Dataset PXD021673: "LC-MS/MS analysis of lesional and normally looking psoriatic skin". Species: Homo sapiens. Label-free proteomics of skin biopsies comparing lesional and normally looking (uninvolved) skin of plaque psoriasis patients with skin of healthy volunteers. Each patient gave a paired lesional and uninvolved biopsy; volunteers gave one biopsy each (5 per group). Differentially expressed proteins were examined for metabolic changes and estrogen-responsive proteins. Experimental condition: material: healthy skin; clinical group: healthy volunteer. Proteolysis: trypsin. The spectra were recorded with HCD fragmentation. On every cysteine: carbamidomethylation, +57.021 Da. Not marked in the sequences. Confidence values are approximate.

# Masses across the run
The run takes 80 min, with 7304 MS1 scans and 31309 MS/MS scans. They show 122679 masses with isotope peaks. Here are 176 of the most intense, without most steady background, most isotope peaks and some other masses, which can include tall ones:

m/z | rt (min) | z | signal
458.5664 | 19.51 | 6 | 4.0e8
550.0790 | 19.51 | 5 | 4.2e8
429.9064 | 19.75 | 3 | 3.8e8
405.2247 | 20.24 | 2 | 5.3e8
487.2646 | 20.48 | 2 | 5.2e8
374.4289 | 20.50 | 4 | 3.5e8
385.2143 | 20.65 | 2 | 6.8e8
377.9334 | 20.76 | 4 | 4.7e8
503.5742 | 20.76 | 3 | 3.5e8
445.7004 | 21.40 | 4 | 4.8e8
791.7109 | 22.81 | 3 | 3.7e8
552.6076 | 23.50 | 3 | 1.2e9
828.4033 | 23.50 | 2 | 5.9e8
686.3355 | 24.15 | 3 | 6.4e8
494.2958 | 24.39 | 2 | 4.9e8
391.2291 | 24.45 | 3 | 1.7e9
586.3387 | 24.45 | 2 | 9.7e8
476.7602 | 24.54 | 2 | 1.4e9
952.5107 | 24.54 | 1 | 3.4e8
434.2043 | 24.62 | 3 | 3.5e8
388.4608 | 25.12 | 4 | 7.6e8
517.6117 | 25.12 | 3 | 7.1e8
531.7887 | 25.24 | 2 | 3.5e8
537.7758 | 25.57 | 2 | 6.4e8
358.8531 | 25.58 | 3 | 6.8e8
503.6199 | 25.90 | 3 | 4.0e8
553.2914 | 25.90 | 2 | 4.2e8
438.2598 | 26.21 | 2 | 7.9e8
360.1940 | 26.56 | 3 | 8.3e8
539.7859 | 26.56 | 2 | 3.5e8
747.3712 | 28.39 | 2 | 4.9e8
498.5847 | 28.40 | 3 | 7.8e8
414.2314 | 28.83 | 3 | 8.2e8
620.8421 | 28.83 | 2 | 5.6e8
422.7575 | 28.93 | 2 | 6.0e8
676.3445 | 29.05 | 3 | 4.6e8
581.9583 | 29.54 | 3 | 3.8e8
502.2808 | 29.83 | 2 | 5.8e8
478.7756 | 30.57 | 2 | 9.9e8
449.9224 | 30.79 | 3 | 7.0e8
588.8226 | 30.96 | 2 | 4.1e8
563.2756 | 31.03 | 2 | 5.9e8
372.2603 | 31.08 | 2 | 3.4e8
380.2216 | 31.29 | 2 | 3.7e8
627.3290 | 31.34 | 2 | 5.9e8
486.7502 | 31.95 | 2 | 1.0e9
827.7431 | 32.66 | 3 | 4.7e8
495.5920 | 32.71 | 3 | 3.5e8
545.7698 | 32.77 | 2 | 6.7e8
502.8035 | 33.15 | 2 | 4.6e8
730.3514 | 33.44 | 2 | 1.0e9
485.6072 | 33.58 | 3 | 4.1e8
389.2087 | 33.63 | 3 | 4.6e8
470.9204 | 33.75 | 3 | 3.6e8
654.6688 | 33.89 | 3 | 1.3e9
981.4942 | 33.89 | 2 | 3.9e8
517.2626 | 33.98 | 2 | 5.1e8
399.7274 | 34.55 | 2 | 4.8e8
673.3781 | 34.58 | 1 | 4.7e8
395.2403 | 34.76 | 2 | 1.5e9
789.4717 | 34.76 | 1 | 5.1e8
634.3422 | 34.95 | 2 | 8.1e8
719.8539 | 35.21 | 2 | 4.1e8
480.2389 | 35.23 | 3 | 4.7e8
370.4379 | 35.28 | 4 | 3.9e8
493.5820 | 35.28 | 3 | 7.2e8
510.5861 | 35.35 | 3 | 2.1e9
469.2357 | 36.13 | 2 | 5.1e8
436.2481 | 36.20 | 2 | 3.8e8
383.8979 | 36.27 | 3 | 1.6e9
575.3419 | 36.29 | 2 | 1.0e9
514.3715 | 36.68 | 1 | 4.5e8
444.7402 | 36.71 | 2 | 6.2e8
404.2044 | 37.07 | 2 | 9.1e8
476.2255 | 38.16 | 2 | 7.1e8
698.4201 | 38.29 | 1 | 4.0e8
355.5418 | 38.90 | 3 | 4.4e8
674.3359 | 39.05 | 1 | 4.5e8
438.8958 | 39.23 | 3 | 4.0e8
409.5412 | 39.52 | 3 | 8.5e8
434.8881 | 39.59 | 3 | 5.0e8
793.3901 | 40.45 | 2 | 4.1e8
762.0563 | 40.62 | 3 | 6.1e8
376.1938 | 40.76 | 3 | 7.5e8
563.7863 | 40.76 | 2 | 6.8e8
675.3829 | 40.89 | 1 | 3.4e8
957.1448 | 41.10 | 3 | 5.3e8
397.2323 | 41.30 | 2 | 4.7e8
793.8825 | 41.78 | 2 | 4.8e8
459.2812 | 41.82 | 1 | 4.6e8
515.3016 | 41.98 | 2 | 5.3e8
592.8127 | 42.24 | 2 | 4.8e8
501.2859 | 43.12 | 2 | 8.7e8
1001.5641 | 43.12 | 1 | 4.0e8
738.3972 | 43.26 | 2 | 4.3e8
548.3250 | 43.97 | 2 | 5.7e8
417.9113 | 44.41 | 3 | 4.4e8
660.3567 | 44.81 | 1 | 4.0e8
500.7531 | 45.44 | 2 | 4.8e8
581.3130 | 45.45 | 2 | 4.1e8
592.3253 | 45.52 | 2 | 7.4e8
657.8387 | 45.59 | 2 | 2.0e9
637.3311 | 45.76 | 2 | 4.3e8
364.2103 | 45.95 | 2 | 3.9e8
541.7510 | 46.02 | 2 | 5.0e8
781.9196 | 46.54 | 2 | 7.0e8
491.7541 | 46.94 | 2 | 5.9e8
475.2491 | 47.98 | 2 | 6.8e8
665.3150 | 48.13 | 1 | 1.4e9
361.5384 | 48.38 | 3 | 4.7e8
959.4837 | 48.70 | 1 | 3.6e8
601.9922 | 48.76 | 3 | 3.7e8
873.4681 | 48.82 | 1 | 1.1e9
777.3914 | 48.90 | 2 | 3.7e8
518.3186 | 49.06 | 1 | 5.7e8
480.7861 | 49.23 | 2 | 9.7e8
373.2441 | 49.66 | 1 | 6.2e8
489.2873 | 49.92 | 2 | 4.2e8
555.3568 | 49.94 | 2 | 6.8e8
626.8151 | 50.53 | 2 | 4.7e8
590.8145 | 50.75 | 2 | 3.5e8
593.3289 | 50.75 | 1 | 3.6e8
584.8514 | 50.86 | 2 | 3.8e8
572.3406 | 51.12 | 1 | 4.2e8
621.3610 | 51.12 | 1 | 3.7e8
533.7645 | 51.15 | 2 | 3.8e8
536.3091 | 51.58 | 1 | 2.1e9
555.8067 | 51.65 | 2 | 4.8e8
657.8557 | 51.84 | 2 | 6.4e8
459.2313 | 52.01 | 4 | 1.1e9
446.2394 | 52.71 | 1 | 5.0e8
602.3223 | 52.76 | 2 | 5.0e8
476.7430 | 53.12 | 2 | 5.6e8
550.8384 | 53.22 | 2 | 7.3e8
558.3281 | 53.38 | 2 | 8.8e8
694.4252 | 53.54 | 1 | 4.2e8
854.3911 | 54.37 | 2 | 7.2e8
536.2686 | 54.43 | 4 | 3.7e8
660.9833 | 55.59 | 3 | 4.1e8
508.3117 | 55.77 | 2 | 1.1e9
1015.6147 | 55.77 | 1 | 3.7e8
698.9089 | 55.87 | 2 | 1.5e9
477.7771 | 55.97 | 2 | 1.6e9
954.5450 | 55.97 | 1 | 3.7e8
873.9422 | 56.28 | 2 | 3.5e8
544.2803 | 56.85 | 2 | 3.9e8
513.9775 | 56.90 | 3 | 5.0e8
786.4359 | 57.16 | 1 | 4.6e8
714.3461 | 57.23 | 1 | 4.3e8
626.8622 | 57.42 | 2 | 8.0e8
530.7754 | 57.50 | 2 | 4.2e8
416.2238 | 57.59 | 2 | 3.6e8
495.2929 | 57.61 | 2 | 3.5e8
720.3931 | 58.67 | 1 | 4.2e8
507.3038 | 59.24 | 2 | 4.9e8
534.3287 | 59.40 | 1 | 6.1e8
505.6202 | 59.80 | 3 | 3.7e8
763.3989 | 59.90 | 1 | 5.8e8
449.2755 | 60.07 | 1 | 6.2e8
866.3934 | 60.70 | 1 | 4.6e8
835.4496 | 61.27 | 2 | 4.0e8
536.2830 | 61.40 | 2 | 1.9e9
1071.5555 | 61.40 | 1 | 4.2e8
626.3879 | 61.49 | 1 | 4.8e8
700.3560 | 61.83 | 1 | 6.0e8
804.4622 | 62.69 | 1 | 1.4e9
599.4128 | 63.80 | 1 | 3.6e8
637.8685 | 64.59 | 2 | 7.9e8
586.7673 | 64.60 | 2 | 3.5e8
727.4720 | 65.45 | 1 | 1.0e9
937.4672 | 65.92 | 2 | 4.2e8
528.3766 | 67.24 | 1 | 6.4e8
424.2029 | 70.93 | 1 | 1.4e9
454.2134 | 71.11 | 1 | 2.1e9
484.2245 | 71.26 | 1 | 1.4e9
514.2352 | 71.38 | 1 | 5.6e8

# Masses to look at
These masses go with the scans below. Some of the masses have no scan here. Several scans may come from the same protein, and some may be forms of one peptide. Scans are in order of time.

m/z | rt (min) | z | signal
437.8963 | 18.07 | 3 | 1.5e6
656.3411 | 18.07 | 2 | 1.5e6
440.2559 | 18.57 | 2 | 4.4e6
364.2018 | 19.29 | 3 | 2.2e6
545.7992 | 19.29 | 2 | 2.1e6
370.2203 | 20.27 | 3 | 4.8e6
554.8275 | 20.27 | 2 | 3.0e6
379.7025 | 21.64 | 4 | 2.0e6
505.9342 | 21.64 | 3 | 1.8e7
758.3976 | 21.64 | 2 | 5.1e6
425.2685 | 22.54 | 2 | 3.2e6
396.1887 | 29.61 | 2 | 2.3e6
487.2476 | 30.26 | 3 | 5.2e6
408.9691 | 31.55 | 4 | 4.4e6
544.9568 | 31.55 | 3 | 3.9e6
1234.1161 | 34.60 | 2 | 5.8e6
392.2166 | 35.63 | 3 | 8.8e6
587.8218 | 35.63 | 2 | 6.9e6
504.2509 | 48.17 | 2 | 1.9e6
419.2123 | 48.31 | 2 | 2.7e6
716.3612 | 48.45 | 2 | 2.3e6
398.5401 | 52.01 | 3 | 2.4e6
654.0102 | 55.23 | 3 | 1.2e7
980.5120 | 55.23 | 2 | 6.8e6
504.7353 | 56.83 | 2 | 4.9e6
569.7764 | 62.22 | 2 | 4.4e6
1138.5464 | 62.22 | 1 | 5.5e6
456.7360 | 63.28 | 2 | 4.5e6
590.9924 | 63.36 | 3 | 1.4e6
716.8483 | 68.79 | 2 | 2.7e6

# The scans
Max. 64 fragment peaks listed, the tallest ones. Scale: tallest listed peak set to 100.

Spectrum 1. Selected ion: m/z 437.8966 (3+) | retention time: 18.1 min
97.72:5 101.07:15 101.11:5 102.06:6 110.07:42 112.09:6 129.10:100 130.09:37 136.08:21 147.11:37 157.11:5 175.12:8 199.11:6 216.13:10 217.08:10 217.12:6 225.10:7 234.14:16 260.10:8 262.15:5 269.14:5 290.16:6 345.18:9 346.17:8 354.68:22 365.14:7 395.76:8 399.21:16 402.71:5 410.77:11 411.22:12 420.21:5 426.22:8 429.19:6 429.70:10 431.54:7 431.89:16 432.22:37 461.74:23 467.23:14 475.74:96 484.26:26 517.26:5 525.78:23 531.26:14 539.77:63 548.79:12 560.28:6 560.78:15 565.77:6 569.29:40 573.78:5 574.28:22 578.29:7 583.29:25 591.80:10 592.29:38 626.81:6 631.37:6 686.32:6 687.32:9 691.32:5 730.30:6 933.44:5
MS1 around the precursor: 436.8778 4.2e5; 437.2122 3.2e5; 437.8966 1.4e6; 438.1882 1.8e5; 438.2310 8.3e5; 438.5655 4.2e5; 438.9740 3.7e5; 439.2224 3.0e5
Assigned peaks: 101.07 -> imm Q, 101.11 -> imm K, 102.06 -> imm E, 110.07 -> imm H, 112.09 -> imm R-NH3, 129.10 -> y1-H2O, 130.09 -> y1-NH3, 147.11 -> y1, 216.13 -> y2-H2O, 217.12 -> b3-NH3(2+), 234.14 -> y2, 290.16 -> b4(2+), 345.18 -> y3-NH3, 346.17 -> b5-NH3(2+), 354.68 -> b5(2+), 402.71 -> b6-NH3(2+), 411.22 -> b6(2+), 431.89 -> precursor-H2O(3+), 432.22 -> precursor-NH3(3+), 467.23 -> b7-NH3(2+), 475.74 -> b7(2+), 531.26 -> b8-NH3(2+), 539.77 -> b8(2+), 569.29 -> y9-H2O(2+), 574.28 -> b9-H2O(2+), 578.29 -> y9(2+), 583.29 -> b9(2+), 691.32 -> b5-NH3
Best match: RHREELEQSK 99%

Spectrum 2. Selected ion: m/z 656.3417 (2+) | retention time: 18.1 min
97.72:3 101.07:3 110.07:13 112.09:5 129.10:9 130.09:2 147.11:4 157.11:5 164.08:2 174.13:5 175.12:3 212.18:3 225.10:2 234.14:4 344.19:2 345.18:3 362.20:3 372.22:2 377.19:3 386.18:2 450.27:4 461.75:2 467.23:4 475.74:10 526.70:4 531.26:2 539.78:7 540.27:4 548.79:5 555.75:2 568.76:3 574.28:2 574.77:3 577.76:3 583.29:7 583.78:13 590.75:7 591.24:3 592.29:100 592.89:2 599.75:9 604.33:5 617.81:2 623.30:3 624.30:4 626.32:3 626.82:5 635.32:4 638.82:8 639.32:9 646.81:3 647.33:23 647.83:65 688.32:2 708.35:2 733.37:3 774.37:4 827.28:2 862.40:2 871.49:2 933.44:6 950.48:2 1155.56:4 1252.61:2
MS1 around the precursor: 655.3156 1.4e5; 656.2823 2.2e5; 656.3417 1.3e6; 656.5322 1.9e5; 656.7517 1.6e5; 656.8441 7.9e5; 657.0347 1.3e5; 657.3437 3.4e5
The same neutral mass as scan 1, in a different charge state and at about the same time. Shared peaks include scan 1's b7(2+), b8(2+), b9(2+), y1 and y2.
Assigned peaks: 101.07 -> imm Q, 110.07 -> imm H, 112.09 -> imm R-NH3, 129.10 -> y1-H2O, 130.09 -> y1-NH3, 147.11 -> y1, 234.14 -> y2, 344.19 -> y3-H2O, 345.18 -> y3-NH3, 362.20 -> y3, 450.27 -> b3, 467.23 -> b7-NH3(2+), 475.74 -> b7(2+), 531.26 -> b8-NH3(2+), 539.78 -> b8(2+), 574.28 -> b9-H2O(2+), 574.77 -> b9-NH3(2+), 583.29 -> b9(2+), 604.33 -> y5, 647.33 -> precursor-H2O(2+), 647.83 -> precursor-NH3(2+), 708.35 -> b5, 733.37 -> y6, 862.40 -> y7, 933.44 -> b7-NH3, 950.48 -> b7, 1155.56 -> y9
Best match: RHREELEQSK 99%

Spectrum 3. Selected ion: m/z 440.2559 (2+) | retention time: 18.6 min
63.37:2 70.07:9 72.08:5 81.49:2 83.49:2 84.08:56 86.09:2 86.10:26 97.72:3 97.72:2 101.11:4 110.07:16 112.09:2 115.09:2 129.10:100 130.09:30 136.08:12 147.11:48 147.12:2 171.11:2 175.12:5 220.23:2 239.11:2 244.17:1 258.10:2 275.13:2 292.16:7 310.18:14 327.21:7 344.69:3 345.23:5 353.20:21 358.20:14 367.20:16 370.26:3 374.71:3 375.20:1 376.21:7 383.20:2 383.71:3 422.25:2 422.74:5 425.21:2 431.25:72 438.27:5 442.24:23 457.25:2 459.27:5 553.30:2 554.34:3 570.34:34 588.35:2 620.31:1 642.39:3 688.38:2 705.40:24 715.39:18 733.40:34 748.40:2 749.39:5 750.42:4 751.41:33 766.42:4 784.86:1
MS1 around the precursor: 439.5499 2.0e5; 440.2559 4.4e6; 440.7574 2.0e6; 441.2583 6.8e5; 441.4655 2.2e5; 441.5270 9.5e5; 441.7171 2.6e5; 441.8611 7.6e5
Assigned peaks: 84.08 -> imm K-NH3, 86.10 -> imm L/I, 101.11 -> imm K, 112.09 -> imm R-NH3, 129.10 -> y1-H2O, 130.09 -> y1-NH3, 136.08 -> imm Y, 147.11 -> y1, 171.11 -> b2, 292.16 -> y2-H2O, 310.18 -> y2, 327.21 -> b3, 358.20 -> b6-H2O(2+), 367.20 -> b6(2+), 374.71 -> y6-H2O(2+), 375.20 -> y6-NH3(2+), 383.71 -> y6(2+), 425.21 -> b4-NH3, 431.25 -> precursor-H2O(2+), 438.27 -> y3, 442.24 -> b4, 457.25 -> internal-GRDK, 570.34 -> b5, 705.40 -> a6, 715.39 -> b6-H2O, 733.40 -> b6, 748.40 -> y6-H2O, 749.39 -> y6-NH3, 766.42 -> y6
Best match: LGRDKYK 99%

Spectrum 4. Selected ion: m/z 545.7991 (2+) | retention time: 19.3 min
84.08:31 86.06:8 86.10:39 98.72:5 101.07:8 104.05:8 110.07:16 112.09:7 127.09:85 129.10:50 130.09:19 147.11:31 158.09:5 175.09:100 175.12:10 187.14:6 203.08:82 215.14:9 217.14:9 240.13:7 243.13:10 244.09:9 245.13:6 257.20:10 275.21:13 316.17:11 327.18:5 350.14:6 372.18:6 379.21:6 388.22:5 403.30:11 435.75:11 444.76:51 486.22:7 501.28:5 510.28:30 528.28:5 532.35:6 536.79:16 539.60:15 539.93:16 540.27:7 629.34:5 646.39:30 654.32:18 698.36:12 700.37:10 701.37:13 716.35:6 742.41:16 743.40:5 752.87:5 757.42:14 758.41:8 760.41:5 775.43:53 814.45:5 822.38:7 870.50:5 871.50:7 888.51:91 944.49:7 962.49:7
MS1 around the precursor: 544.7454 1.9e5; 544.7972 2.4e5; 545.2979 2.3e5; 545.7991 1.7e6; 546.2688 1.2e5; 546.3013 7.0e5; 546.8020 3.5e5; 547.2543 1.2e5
Assigned peaks: 84.08 -> imm K-NH3, 86.10 -> imm L/I, 104.05 -> imm M, 129.10 -> y1-H2O, 130.09 -> y1-NH3, 147.11 -> y1, 175.09 -> a2, 203.08 -> b2, 215.14 -> internal-LE-CO, 217.14 -> internal-ML-CO, 243.13 -> internal-LE, 244.09 -> internal-EN, 245.13 -> internal-ML, 257.20 -> y2-H2O, 275.21 -> y2, 316.17 -> b3, 379.21 -> y6-H2O(2+), 388.22 -> y6(2+), 403.30 -> y3, 435.75 -> y7-H2O(2+), 444.76 -> y7(2+), 486.22 -> internal-LENE, 501.28 -> y8-H2O(2+), 510.28 -> y8(2+), 532.35 -> y4, 536.79 -> precursor-H2O(2+), 646.39 -> y5, 757.42 -> y6-H2O, 758.41 -> y6-NH3, 775.43 -> y6, 870.50 -> y7-H2O, 888.51 -> y7
Best match: AMLENEKKK 99%

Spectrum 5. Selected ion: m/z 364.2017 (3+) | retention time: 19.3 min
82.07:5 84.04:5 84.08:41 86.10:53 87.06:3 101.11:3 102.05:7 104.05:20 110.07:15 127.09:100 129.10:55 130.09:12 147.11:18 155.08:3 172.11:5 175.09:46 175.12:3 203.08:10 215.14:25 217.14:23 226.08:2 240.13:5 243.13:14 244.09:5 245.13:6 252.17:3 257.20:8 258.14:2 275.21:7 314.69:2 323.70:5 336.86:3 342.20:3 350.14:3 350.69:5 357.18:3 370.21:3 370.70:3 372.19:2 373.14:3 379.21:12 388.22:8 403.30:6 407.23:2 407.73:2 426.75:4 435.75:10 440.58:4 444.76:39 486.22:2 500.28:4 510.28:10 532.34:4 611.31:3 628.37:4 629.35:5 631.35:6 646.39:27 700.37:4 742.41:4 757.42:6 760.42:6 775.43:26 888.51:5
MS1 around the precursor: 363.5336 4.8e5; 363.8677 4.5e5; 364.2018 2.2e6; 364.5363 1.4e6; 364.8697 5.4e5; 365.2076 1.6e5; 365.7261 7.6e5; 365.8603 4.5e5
Same neutral mass as scan 4, in a different charge state and at about the same time. Shared peaks include that scan's y3, y4, y5, y6, y6(2+), y7, y7(2+) and y8(2+).
Assigned peaks: 84.04 -> imm E-H2O, 84.08 -> imm K-NH3, 86.10 -> imm L/I, 87.06 -> imm N, 101.11 -> imm K, 102.05 -> imm E, 104.05 -> imm M, 129.10 -> y1-H2O, 130.09 -> y1-NH3, 147.11 -> y1, 175.09 -> a2, 203.08 -> b2, 215.14 -> internal-LE-CO, 217.14 -> internal-ML-CO, 226.08 -> internal-EN-H2O, 240.13 -> internal-EK-H2O, 243.13 -> internal-LE, 244.09 -> internal-EN, 245.13 -> internal-ML, 257.20 -> y2-H2O, 258.14 -> internal-EK, 275.21 -> y2, 314.69 -> y5-H2O(2+), 323.70 -> y5(2+), 357.18 -> internal-LEN, 372.19 -> internal-NEK, 373.14 -> internal-ENE, 379.21 -> y6-H2O(2+), 388.22 -> y6(2+), 403.30 -> y3, 435.75 -> y7-H2O(2+), 444.76 -> y7(2+), 486.22 -> internal-LENE, 500.28 -> internal-NEKK, 510.28 -> y8(2+), 532.34 -> y4, 628.37 -> y5-H2O, 646.39 -> y5, 757.42 -> y6-H2O, 775.43 -> y6, 888.51 -> y7
Best match: AMLENEKKK 99%

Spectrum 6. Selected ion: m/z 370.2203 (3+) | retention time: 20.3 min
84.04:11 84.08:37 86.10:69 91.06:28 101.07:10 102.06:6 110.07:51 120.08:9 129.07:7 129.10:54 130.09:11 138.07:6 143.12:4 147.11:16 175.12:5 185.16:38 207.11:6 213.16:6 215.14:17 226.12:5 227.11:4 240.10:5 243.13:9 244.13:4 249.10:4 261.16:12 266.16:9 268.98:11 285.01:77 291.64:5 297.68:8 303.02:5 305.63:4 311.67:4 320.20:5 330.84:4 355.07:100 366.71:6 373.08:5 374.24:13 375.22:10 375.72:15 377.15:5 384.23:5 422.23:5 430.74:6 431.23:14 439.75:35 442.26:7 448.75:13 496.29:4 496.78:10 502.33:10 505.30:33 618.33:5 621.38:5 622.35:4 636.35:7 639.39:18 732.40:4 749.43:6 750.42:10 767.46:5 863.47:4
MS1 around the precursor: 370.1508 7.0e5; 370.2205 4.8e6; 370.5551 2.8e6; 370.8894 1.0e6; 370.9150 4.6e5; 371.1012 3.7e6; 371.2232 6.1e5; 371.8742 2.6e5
Assigned peaks: 84.04 -> imm E-H2O, 84.08 -> imm K-NH3, 86.10 -> imm L/I, 101.07 -> imm Q, 102.06 -> imm E, 110.07 -> imm H, 129.10 -> y1-H2O, 130.09 -> y1-NH3, 147.11 -> y1, 185.16 -> a2, 213.16 -> b2, 215.14 -> internal-LE-CO, 243.13 -> internal-LE, 244.13 -> y2-NH3, 261.16 -> y2, 266.16 -> internal-HK, 320.20 -> y5(2+), 374.24 -> y3, 375.72 -> y6-NH3(2+), 384.23 -> y6(2+), 439.75 -> y7-H2O(2+), 448.75 -> y7(2+), 496.29 -> y8-H2O(2+), 496.78 -> y8-NH3(2+), 502.33 -> y4, 505.30 -> y8(2+), 639.39 -> y5, 750.42 -> y6-NH3, 767.46 -> y6
Best match: VLEQHKLNK 99%

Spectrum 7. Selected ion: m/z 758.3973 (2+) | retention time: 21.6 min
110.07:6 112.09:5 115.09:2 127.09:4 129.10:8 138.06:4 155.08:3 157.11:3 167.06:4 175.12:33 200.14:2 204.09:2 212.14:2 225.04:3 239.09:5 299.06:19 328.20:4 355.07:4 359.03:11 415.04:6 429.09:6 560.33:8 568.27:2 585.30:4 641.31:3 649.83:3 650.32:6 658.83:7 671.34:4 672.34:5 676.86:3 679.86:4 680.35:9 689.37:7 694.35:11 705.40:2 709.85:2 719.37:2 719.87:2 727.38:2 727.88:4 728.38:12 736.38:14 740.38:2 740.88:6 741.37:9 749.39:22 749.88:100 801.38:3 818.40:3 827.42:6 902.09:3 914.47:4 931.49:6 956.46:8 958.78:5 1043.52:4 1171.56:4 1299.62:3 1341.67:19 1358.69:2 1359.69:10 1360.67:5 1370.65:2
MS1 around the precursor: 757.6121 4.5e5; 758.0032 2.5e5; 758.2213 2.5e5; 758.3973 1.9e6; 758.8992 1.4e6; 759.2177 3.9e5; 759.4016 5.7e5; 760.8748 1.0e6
Assigned peaks: 112.09 -> imm R-NH3, 157.11 -> y1-H2O, 175.12 -> y1, 200.14 -> b2, 328.20 -> b3, 560.33 -> y4, 568.27 -> b5-NH3, 585.30 -> b5, 649.83 -> y10-H2O(2+), 650.32 -> y10-NH3(2+), 658.83 -> y10(2+), 671.34 -> b11(2+), 672.34 -> y5-NH3, 689.37 -> y5, 694.35 -> y11(2+), 749.39 -> precursor-H2O(2+), 749.88 -> precursor-NH3(2+), 801.38 -> y6-NH3, 827.42 -> b7, 914.47 -> y7-NH3, 931.49 -> y7, 956.46 -> b8, 1043.52 -> y8-NH3, 1171.56 -> y9-NH3, 1299.62 -> y10-NH3, 1341.67 -> b11
Best match: KAQQELEEQTRR 99%

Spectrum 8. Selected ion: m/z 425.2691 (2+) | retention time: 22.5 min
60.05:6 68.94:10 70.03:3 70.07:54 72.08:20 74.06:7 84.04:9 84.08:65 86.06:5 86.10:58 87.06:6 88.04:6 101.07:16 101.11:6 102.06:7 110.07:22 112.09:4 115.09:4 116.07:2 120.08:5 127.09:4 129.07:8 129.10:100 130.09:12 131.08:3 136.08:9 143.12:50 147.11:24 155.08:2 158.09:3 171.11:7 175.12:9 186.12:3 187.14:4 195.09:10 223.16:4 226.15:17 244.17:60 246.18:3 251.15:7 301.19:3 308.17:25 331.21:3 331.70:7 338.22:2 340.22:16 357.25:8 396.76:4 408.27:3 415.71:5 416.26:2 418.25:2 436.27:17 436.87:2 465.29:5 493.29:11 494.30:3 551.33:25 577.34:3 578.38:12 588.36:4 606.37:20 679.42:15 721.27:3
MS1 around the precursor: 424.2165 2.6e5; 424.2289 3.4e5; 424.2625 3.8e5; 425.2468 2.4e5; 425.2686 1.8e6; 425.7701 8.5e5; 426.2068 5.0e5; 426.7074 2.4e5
Assigned peaks: 70.07 -> imm P, 84.08 -> imm K-NH3, 86.10 -> imm L/I, 101.11 -> imm K, 110.07 -> imm H, 129.10 -> y1-H2O, 130.09 -> y1-NH3, 143.12 -> a2, 147.11 -> y1, 171.11 -> b2, 186.12 -> internal-KG, 195.09 -> internal-GH, 223.16 -> internal-HL-CO, 226.15 -> y2-H2O, 244.17 -> y2, 251.15 -> internal-HL, 308.17 -> internal-GHL, 331.70 -> y6-NH3(2+), 338.22 -> b4-H2O, 340.22 -> y6(2+), 357.25 -> y3, 396.76 -> y7(2+), 416.26 -> precursor-H2O(2+), 436.27 -> internal-LKGH, 465.29 -> a5, 493.29 -> b5, 551.33 -> y5, 578.38 -> a6, 588.36 -> b6-H2O, 606.37 -> b6, 679.42 -> y6
Best match: GLKGHLPK 99%

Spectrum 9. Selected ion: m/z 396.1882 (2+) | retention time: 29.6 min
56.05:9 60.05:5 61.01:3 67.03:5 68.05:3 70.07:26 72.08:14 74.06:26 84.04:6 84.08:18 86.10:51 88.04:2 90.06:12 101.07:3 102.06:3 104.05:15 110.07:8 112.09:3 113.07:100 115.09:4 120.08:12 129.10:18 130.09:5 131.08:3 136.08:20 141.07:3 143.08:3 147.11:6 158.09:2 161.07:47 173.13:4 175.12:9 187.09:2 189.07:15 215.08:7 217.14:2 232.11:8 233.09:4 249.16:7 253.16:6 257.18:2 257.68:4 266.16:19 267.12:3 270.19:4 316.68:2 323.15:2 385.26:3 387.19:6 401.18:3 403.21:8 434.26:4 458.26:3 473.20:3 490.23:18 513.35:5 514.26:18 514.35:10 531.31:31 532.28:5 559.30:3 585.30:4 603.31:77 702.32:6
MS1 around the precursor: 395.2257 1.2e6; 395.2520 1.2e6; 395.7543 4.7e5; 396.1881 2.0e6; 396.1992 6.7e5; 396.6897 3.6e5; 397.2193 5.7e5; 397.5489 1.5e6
Assigned peaks: 84.04 -> imm E-H2O, 86.10 -> imm L/I, 88.04 -> imm D, 90.06 -> y1, 102.06 -> imm E, 104.05 -> imm M, 112.09 -> imm R-NH3, 161.07 -> a2, 189.07 -> b2, 401.18 -> internal-RED, 458.26 -> b4, 473.20 -> y4-NH3, 490.23 -> y4, 514.26 -> internal-LRED, 585.30 -> y5-H2O, 603.31 -> y5, 702.32 -> b6
Best match: GMLREDA 90%

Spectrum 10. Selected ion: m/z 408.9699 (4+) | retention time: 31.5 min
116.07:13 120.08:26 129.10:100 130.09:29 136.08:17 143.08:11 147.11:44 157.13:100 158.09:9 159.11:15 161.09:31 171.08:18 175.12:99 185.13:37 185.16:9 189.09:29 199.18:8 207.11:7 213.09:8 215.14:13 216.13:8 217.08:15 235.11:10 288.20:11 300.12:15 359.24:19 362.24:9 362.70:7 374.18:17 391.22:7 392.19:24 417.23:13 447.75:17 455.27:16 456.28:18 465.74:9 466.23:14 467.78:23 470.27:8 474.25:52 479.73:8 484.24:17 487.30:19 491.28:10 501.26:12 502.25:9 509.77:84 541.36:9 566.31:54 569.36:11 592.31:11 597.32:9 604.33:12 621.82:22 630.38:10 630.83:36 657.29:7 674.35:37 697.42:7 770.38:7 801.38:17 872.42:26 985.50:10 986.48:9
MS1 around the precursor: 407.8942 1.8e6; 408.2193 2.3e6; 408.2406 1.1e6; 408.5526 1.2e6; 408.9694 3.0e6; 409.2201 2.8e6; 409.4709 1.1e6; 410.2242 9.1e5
Assigned peaks: 129.10 -> y1-H2O, 130.09 -> y1-NH3, 147.11 -> y1, 157.13 -> a2, 161.09 -> internal-TS-CO, 171.08 -> internal-TS-H2O, 185.13 -> b2, 189.09 -> internal-TS, 215.14 -> internal-LT, 216.13 -> internal-SK, 217.08 -> internal-SE, 362.24 -> y3, 417.23 -> y7(2+), 465.74 -> y8-NH3(2+), 474.25 -> y8(2+), 484.24 -> b5-H2O, 491.28 -> y4, 501.26 -> y9-NH3(2+), 502.25 -> b5, 509.77 -> y9(2+), 566.31 -> y10(2+), 597.32 -> b6-H2O, 621.82 -> y11-H2O(2+), 630.83 -> y11(2+), 674.35 -> y12(2+)
Best match: ALTSELANARDESKK 99%

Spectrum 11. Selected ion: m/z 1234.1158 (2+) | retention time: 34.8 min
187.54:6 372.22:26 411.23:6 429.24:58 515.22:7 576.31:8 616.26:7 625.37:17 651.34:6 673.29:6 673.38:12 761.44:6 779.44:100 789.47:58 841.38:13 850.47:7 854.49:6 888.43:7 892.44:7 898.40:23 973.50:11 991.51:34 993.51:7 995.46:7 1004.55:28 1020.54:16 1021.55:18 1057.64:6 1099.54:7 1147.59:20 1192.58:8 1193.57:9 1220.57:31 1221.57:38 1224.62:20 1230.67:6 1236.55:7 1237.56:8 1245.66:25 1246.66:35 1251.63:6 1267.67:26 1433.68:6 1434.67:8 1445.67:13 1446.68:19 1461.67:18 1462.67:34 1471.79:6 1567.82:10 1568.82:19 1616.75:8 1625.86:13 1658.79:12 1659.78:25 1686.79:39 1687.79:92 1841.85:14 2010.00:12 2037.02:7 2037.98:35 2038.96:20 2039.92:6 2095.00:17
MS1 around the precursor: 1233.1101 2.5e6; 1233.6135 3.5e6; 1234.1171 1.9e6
Assigned peaks: 888.43 -> b9, 1020.54 -> y10, 1021.55 -> y10 M+1, 1220.57 -> b13, 1221.57 -> b13 M+1, 1224.62 -> precursor-NH3(2+), 1245.66 -> y12, 1246.66 -> y12 M+1, 1445.67 -> b15, 1446.68 -> b15 M+1, 1658.79 -> b17, 1659.78 -> b17 M+1
Best match: FRTGSGQGPSSTGQPGRGFQSGVGR isolated at M+2 40%

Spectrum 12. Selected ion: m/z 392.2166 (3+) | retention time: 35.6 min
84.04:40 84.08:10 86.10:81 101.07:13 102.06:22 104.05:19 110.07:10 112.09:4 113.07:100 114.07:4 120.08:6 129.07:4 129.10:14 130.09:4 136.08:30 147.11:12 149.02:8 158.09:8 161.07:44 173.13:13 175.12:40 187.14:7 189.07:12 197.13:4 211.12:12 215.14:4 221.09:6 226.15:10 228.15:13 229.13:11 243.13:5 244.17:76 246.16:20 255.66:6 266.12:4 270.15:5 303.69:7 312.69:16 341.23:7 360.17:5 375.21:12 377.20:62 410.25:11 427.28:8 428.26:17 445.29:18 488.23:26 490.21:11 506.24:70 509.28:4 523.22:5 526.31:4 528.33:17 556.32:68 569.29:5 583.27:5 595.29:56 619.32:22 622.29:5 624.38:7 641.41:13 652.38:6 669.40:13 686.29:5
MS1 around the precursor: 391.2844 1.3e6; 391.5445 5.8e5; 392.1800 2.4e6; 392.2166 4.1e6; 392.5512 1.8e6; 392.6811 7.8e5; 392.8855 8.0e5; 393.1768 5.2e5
Assigned peaks: 84.04 -> imm E-H2O, 86.10 -> imm L/I, 101.07 -> imm Q, 102.06 -> imm E, 104.05 -> imm M, 112.09 -> imm R-NH3, 158.09 -> y1-NH3, 175.12 -> y1, 211.12 -> b2-NH3, 215.14 -> internal-LE-CO, 228.15 -> b2, 229.13 -> y2-NH3, 243.13 -> internal-LE, 246.16 -> y2, 270.15 -> b5-NH3(2+), 341.23 -> b3, 360.17 -> y3-NH3, 377.20 -> y3, 410.25 -> b4-H2O, 428.26 -> b4, 488.23 -> y4-H2O, 506.24 -> y4, 528.33 -> a5, 556.32 -> b5, 619.32 -> y5, 641.41 -> a6, 652.38 -> b6-NH3, 669.40 -> b6
Best match: ARISQLEMAR 99%

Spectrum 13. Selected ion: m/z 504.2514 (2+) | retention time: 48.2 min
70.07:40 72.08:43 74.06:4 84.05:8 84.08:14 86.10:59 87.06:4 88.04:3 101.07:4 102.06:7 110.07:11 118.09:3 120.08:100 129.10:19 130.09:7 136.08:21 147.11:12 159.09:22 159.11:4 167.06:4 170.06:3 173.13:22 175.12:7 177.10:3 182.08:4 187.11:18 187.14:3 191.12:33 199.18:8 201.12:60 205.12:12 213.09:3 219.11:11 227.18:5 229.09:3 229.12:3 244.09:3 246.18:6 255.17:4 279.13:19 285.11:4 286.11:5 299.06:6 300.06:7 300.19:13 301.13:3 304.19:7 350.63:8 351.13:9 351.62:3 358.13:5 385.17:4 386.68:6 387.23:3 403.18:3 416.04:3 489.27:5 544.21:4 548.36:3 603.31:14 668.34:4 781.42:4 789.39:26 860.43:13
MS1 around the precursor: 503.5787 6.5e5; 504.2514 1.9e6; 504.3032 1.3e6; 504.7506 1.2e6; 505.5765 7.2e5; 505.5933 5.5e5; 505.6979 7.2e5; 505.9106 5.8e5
Assigned peaks: 72.08 -> imm V, 84.05 -> imm E-H2O, 84.08 -> imm K-NH3, 87.06 -> imm N, 102.06 -> imm E, 120.08 -> imm F, 129.10 -> y1-H2O, 130.09 -> y1-NH3, 147.11 -> y1, 159.09 -> imm W, 191.12 -> a2, 219.11 -> b2, 246.18 -> y2, 358.13 -> internal-NNE, 386.68 -> y6-NH3(2+), 489.27 -> y4, 544.21 -> internal-WNNE, 603.31 -> y5, 789.39 -> y6, 860.43 -> y7
Best match: FAWNNEVK 99%

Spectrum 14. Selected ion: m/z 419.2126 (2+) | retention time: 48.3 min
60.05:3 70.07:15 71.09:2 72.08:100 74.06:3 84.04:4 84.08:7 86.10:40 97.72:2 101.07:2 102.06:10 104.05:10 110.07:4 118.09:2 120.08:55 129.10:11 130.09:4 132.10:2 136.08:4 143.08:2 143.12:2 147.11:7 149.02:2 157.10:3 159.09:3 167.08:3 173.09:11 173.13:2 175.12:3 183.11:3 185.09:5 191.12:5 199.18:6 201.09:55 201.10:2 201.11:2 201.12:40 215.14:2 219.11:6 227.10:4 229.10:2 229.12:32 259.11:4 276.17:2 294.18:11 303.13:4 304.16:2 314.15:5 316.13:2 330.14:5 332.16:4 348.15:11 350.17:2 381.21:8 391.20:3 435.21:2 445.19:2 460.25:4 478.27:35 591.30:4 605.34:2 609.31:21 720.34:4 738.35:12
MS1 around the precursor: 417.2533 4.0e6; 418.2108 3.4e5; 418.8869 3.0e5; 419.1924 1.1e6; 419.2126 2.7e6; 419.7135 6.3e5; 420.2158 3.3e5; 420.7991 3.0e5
Assigned peaks: 60.05 -> imm S, 70.07 -> imm P, 72.08 -> imm V, 84.04 -> imm E-H2O, 84.08 -> imm K-NH3, 102.06 -> imm E, 104.05 -> imm M, 120.08 -> imm F, 129.10 -> y1-H2O, 130.09 -> y1-NH3, 147.11 -> y1, 157.10 -> internal-PS-CO, 167.08 -> internal-PS-H2O, 185.09 -> internal-PS, 201.10 -> internal-MP-CO, 201.12 -> a2, 229.10 -> internal-MP, 229.12 -> b2, 294.18 -> y2, 316.13 -> internal-MPS, 332.16 -> a3, 381.21 -> y3, 460.25 -> y4-H2O, 478.27 -> y4, 591.30 -> y5-H2O, 609.31 -> y5, 720.34 -> y6-H2O, 738.35 -> y6
Best match: VEMPSFK 99%

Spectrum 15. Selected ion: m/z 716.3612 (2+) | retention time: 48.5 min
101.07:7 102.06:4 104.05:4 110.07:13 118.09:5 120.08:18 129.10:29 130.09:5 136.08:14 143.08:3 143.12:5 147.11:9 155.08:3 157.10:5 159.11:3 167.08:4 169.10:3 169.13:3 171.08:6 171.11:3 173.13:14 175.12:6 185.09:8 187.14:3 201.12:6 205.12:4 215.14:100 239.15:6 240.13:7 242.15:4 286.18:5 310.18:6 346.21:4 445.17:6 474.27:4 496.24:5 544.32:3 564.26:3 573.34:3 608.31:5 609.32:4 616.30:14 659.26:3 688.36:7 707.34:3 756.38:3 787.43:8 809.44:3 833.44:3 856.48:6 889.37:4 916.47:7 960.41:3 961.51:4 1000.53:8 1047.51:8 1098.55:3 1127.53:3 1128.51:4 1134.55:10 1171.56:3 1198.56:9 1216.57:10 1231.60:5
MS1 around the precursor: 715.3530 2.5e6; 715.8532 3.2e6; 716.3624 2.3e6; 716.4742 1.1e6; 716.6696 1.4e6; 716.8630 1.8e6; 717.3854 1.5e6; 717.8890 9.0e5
Assigned peaks: 101.07 -> imm Q, 102.06 -> imm E, 104.05 -> imm M, 129.10 -> y1-H2O, 130.09 -> y1-NH3, 147.11 -> y1, 173.13 -> a2, 201.12 -> b2, 346.21 -> y3, 445.17 -> internal-PSME, 474.27 -> y4, 616.30 -> y11(2+), 688.36 -> y6, 787.43 -> y7, 916.47 -> y8, 1047.51 -> y9, 1134.55 -> y10, 1231.60 -> y11
Best match: SLPSMEVDVQAQK 99%

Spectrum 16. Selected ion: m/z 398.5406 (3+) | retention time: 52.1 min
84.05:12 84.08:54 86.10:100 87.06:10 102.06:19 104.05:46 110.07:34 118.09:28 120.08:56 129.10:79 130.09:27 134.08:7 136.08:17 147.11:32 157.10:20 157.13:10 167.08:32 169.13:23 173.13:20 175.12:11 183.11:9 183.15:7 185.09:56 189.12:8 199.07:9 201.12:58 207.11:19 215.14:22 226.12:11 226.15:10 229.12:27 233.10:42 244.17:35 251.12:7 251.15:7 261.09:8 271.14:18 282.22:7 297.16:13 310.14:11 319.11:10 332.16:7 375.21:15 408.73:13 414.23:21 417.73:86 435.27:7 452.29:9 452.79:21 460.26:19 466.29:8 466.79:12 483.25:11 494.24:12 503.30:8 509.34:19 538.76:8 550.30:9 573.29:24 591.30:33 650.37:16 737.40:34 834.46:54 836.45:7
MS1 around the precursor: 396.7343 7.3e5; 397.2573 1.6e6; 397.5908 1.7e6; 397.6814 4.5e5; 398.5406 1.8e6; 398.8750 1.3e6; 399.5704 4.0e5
Relative to scan 14, this peptide measures about 356.19 Da heavier. The peaks in common include that scan's b2 and y1. Moved by the same mass: that scan's y2 to 650.37 (y5 here), y3 to 737.40 (y6 here), y4 to 834.46 (y7 here).
Assigned peaks: 84.05 -> imm E-H2O, 84.08 -> imm K-NH3, 102.06 -> imm E, 104.05 -> imm M, 120.08 -> imm F, 129.10 -> y1-H2O, 130.09 -> y1-NH3, 147.11 -> y1, 201.12 -> a2, 226.15 -> y2-H2O, 229.12 -> b2, 244.17 -> y2, 332.16 -> internal-PSF, 375.21 -> y3, 408.73 -> y7-H2O(2+), 417.73 -> y7(2+), 460.26 -> internal-PSFK, 483.25 -> y8(2+), 494.24 -> internal-SFKM, 503.30 -> y4, 538.76 -> y9-H2O(2+), 591.30 -> internal-PSFKM, 650.37 -> y5, 737.40 -> y6, 834.46 -> y7
Best match: VEMPSFKMPK 99%

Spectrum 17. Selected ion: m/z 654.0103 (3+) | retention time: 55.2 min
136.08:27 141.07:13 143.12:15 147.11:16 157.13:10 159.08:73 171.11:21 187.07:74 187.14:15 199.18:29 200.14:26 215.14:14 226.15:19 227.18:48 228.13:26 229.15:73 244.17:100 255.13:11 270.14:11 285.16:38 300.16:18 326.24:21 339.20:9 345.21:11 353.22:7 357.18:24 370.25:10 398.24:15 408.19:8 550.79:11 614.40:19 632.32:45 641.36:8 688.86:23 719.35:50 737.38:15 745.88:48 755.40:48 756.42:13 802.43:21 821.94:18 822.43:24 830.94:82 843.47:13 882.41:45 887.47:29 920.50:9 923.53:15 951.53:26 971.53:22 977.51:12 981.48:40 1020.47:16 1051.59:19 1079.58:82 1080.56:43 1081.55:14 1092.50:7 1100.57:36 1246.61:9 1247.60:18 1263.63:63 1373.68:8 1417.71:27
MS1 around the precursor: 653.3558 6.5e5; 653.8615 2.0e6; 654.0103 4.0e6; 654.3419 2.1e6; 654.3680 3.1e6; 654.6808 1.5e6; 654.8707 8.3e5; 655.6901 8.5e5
Assigned peaks: 136.08 -> imm Y, 143.12 -> internal-LG-CO, 147.11 -> y1, 159.08 -> a2, 171.11 -> internal-LG, 187.07 -> b2, 187.14 -> internal-LT-CO, 200.14 -> internal-LN-CO, 215.14 -> internal-LT, 226.15 -> y2-H2O, 228.13 -> internal-LN, 244.17 -> y2, 285.16 -> internal-GLN, 300.16 -> b3, 345.21 -> y3, 357.18 -> b4, 398.24 -> internal-LGLN, 550.79 -> y9(2+), 614.40 -> y5, 632.32 -> y10(2+), 688.86 -> y11(2+), 737.38 -> y12-NH3(2+), 745.88 -> y12(2+), 802.43 -> y13(2+), 821.94 -> y14-H2O(2+), 822.43 -> y14-NH3(2+), 830.94 -> y14(2+), 843.47 -> y7, 887.47 -> y15(2+), 971.53 -> y8, 1100.57 -> y9, 1246.61 -> y10-NH3, 1263.63 -> y10
Best match: DALGLNIYEQNDRLTPK 99%

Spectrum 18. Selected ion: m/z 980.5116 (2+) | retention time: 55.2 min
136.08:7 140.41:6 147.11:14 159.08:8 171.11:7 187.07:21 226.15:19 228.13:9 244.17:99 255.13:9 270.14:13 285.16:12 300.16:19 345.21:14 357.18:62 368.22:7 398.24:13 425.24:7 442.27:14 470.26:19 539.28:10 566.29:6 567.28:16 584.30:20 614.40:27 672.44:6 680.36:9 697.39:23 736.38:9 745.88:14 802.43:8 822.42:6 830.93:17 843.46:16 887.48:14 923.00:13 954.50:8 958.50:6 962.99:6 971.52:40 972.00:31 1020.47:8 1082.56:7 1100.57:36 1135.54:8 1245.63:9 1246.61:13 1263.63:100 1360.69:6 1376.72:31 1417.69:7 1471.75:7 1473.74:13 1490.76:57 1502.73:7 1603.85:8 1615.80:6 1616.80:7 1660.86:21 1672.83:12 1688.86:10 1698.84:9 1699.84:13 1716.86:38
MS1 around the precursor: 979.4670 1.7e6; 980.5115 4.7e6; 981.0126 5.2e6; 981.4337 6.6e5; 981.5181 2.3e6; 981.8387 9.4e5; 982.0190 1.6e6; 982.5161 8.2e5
Same neutral mass as scan 17, in a different charge state and at about the same time. The peaks in common include that scan's y7, y8, y9, y10, y12(2+), y13(2+), y14(2+) and y15(2+).
Assigned peaks: 136.08 -> imm Y, 147.11 -> y1, 159.08 -> a2, 171.11 -> internal-LG, 187.07 -> b2, 226.15 -> y2-H2O, 228.13 -> internal-LN, 244.17 -> y2, 285.16 -> internal-GLN, 300.16 -> b3, 345.21 -> y3, 357.18 -> b4, 398.24 -> internal-LGLN, 442.27 -> a5, 470.26 -> b5, 566.29 -> b6-H2O, 567.28 -> b6-NH3, 584.30 -> b6, 614.40 -> y5, 680.36 -> b7-NH3, 697.39 -> b7, 745.88 -> y12(2+), 802.43 -> y13(2+), 822.42 -> y14-NH3(2+), 830.93 -> y14(2+), 843.46 -> y7, 887.48 -> y15(2+), 923.00 -> y16(2+), 954.50 -> y8-NH3, 971.52 -> y8, 972.00 -> precursor-NH3(2+), 1082.56 -> y9-H2O, 1100.57 -> y9, 1245.63 -> y10-H2O, 1246.61 -> y10-NH3, 1263.63 -> y10, 1376.72 -> y11, 1473.74 -> y12-NH3, 1490.76 -> y12, 1502.73 -> b13, 1603.85 -> y13, 1615.80 -> b14, 1616.80 -> b14 M+1, 1660.86 -> y14, 1688.86 -> a15, 1698.84 -> b15-H2O, 1699.84 -> b15-NH3, 1716.86 -> b15
Best match: DALGLNIYEQNDRLTPK 99%

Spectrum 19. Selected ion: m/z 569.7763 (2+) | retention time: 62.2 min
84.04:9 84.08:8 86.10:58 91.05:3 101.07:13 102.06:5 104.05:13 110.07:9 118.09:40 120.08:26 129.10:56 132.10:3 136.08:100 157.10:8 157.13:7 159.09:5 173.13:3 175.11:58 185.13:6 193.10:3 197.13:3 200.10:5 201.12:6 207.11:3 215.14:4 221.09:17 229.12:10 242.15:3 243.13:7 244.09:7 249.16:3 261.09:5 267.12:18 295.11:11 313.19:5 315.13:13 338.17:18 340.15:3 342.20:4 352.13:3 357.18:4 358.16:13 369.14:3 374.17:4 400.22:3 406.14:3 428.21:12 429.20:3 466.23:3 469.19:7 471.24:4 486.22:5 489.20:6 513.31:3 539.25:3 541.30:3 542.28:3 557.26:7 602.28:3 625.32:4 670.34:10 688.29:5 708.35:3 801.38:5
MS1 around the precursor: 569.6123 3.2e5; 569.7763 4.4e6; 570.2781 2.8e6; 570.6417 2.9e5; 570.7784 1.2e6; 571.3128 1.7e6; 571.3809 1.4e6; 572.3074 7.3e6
Assigned peaks: 84.04 -> imm E-H2O, 86.10 -> imm L/I, 101.07 -> imm Q, 102.06 -> imm E, 104.05 -> imm M, 118.09 -> y1, 136.08 -> imm Y, 157.10 -> y2-H2O, 157.13 -> a2, 175.11 -> y2, 185.13 -> b2, 193.10 -> internal-YG-CO, 200.10 -> internal-AQ, 201.12 -> internal-DL-CO, 215.14 -> internal-LE-CO, 221.09 -> internal-YG, 229.12 -> internal-DL, 243.13 -> internal-LE, 244.09 -> internal-QD, 261.09 -> internal-EM, 267.12 -> internal-MY-CO, 295.11 -> internal-MY, 313.19 -> b3, 315.13 -> internal-AQD, 338.17 -> y3, 340.15 -> internal-DLE-H2O, 352.13 -> internal-MYG, 357.18 -> internal-QDL, 358.16 -> internal-DLE, 374.17 -> internal-LEM, 400.22 -> a4, 428.21 -> b4, 486.22 -> internal-QDLE, 489.20 -> internal-DLEM, 670.34 -> b6, 801.38 -> b7
Best match: IAQDLEMYGV 98%

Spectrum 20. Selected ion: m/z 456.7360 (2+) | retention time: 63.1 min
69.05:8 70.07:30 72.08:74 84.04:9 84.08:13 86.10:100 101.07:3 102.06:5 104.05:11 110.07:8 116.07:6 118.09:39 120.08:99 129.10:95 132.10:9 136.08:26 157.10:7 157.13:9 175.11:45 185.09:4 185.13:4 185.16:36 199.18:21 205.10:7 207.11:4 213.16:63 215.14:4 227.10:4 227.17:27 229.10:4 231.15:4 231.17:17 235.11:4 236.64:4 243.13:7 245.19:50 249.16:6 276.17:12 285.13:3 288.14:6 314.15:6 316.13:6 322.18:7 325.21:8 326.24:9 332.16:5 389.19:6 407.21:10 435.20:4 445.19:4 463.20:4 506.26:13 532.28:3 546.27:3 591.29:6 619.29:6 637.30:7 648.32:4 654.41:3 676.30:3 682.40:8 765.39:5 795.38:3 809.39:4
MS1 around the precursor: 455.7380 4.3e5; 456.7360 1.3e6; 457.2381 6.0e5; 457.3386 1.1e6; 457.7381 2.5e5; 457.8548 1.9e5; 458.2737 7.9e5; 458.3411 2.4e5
Assigned peaks: 70.07 -> imm P, 72.08 -> imm V, 84.08 -> imm K-NH3, 104.05 -> imm M, 118.09 -> y1, 120.08 -> imm F, 157.10 -> y2-H2O, 175.11 -> y2, 276.17 -> b2, 314.15 -> internal-PSF-H2O, 316.13 -> internal-MPS, 322.18 -> y3, 332.16 -> internal-PSF, 407.21 -> b3, 463.20 -> internal-MPSF, 506.26 -> y5, 591.29 -> b5, 619.29 -> y6-H2O, 637.30 -> y6, 765.39 -> y7, 795.38 -> b7
Best match: FKMPSFGV 98%

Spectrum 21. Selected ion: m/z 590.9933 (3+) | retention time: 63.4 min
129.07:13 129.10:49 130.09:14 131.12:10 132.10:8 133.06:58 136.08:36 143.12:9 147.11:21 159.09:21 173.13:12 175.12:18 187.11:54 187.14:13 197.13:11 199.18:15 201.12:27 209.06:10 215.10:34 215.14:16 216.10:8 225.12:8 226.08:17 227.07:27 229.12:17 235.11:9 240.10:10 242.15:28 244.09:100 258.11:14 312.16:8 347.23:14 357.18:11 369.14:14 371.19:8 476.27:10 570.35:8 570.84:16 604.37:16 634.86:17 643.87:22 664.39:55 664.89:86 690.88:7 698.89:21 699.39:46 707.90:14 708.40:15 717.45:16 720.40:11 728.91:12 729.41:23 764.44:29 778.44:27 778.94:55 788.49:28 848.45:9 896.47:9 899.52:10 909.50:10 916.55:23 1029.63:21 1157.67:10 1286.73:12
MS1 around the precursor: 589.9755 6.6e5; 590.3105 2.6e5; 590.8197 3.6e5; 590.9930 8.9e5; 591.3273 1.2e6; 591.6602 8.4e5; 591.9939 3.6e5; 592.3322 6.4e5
Assigned peaks: 129.10 -> y1-H2O, 130.09 -> y1-NH3, 147.11 -> y1, 216.10 -> a2, 226.08 -> b2-H2O, 227.07 -> b2-NH3, 244.09 -> b2, 347.23 -> y3, 357.18 -> b3, 371.19 -> internal-LQE, 476.27 -> y4, 570.35 -> y10-H2O(2+), 570.84 -> y10-NH3(2+), 604.37 -> y5, 634.86 -> y11-H2O(2+), 643.87 -> y11(2+), 698.89 -> y12-H2O(2+), 699.39 -> y12-NH3(2+), 707.90 -> y12(2+), 708.40 -> y12(2+) M+1, 717.45 -> y6, 764.44 -> y13(2+), 788.49 -> y7, 899.52 -> y8-NH3, 916.55 -> y8, 1029.63 -> y9, 1286.73 -> y11
Best match: DQLQEQLQALKESLK 99%

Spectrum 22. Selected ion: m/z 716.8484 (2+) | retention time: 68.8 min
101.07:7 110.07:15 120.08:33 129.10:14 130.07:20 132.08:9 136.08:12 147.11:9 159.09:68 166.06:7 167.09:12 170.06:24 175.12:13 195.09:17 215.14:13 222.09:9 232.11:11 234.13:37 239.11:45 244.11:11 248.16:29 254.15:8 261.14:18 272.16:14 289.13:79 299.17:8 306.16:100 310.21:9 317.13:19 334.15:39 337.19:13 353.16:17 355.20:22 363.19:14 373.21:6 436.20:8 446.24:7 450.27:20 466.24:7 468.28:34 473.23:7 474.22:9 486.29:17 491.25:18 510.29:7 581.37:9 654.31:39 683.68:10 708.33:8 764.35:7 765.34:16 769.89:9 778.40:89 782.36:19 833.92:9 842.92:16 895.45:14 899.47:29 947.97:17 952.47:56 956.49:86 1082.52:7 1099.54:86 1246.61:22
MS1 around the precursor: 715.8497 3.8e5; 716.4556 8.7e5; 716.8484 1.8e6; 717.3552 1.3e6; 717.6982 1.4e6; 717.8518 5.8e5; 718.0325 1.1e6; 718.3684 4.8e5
Assigned peaks: 101.07 -> imm Q, 120.08 -> imm F, 129.10 -> y1-H2O, 136.08 -> imm Y, 147.11 -> y1, 159.09 -> imm W, 248.16 -> y2, 299.17 -> internal-GLQ, 306.16 -> a2, 334.15 -> b2, 363.19 -> y3, 446.24 -> internal-FGLQ, 473.23 -> y4-H2O, 474.22 -> y4-NH3, 491.25 -> y4, 654.31 -> y5, 708.33 -> precursor-NH3(2+), 764.35 -> y6-H2O, 765.34 -> y6-NH3, 782.36 -> y6, 895.45 -> y7, 952.47 -> y8, 1082.52 -> y9-NH3, 1099.54 -> y9, 1246.61 -> y10
Best match: WFFGLQYQDTK 99%

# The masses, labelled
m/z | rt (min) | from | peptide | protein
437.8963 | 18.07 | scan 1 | RHREELEQSK | NUMA1
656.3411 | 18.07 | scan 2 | RHREELEQSK | NUMA1
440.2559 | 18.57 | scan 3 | LGRDKYK | MSN
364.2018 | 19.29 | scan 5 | AMLENEKKK | MSN
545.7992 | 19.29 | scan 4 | AMLENEKKK | MSN
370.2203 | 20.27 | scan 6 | VLEQHKLNK | MSN
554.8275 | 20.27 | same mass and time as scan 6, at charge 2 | VLEQHKLNK | MSN
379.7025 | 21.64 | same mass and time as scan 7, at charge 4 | KAQQELEEQTRR | MSN
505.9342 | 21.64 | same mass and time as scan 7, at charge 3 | KAQQELEEQTRR | MSN
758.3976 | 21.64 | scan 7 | KAQQELEEQTRR | MSN
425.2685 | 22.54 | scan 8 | GLKGHLPK | AHNAK2
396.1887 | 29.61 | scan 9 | GMLREDA | MSN
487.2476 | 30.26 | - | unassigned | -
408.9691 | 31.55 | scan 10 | ALTSELANARDESKK | MSN
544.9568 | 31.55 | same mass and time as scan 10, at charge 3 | ALTSELANARDESKK | MSN
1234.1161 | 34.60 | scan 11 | FRTGSGQGPSSTGQPGRGFQSGVGR isolated at M+2 (only a guess) | AHNAK2, if the peptide is right
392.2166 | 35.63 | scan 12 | ARISQLEMAR | MSN
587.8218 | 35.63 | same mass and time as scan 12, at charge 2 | ARISQLEMAR | MSN
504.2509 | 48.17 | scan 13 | FAWNNEVK | ALDH7A1
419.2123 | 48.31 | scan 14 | VEMPSFK | AHNAK2
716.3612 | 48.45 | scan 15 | SLPSMEVDVQAQK | AHNAK2
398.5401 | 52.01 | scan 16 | VEMPSFKMPK | AHNAK2
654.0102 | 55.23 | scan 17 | DALGLNIYEQNDRLTPK | MSN
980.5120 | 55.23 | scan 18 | DALGLNIYEQNDRLTPK | MSN
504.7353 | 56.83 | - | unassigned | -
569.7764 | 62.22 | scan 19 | IAQDLEMYGV | MSN (or a close relative)
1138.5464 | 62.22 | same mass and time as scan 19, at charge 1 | IAQDLEMYGV | MSN (or a close relative)
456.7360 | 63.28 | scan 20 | FKMPSFGV | AHNAK2
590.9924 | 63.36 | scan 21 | DQLQEQLQALKESLK | NUMA1
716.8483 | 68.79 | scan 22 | WFFGLQYQDTK | MSN

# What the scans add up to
- Scans 1, 2 and 21: 2 peptides of Nuclear mitotic apparatus protein 1 (NUMA1, Q14980). These scans cover residues 698-712 and 1380-1389 of its 2115 residues.
- Scans 3, 4, 5, 6, 7, 9, 10, 12, 17, 18, 19 and 22: 10 peptides of Moesin (MSN, P26038). These scans cover residues 43-53, 157-165, 181-187, 194-203, 221-237, 321-329, 360-371, 426-435, 524-538 and 551-557 of its 577 residues. 1 of the peptides could also come from a close relative.
- Scans 8, 14, 15, 16 and 20: 5 peptides of Protein AHNAK2 (AHNAK2, Q8IVF2). These scans cover residues 838-845, 919-928, 960-972 and 1076-1083 of its 5795 residues. Scan 11 may belong here too.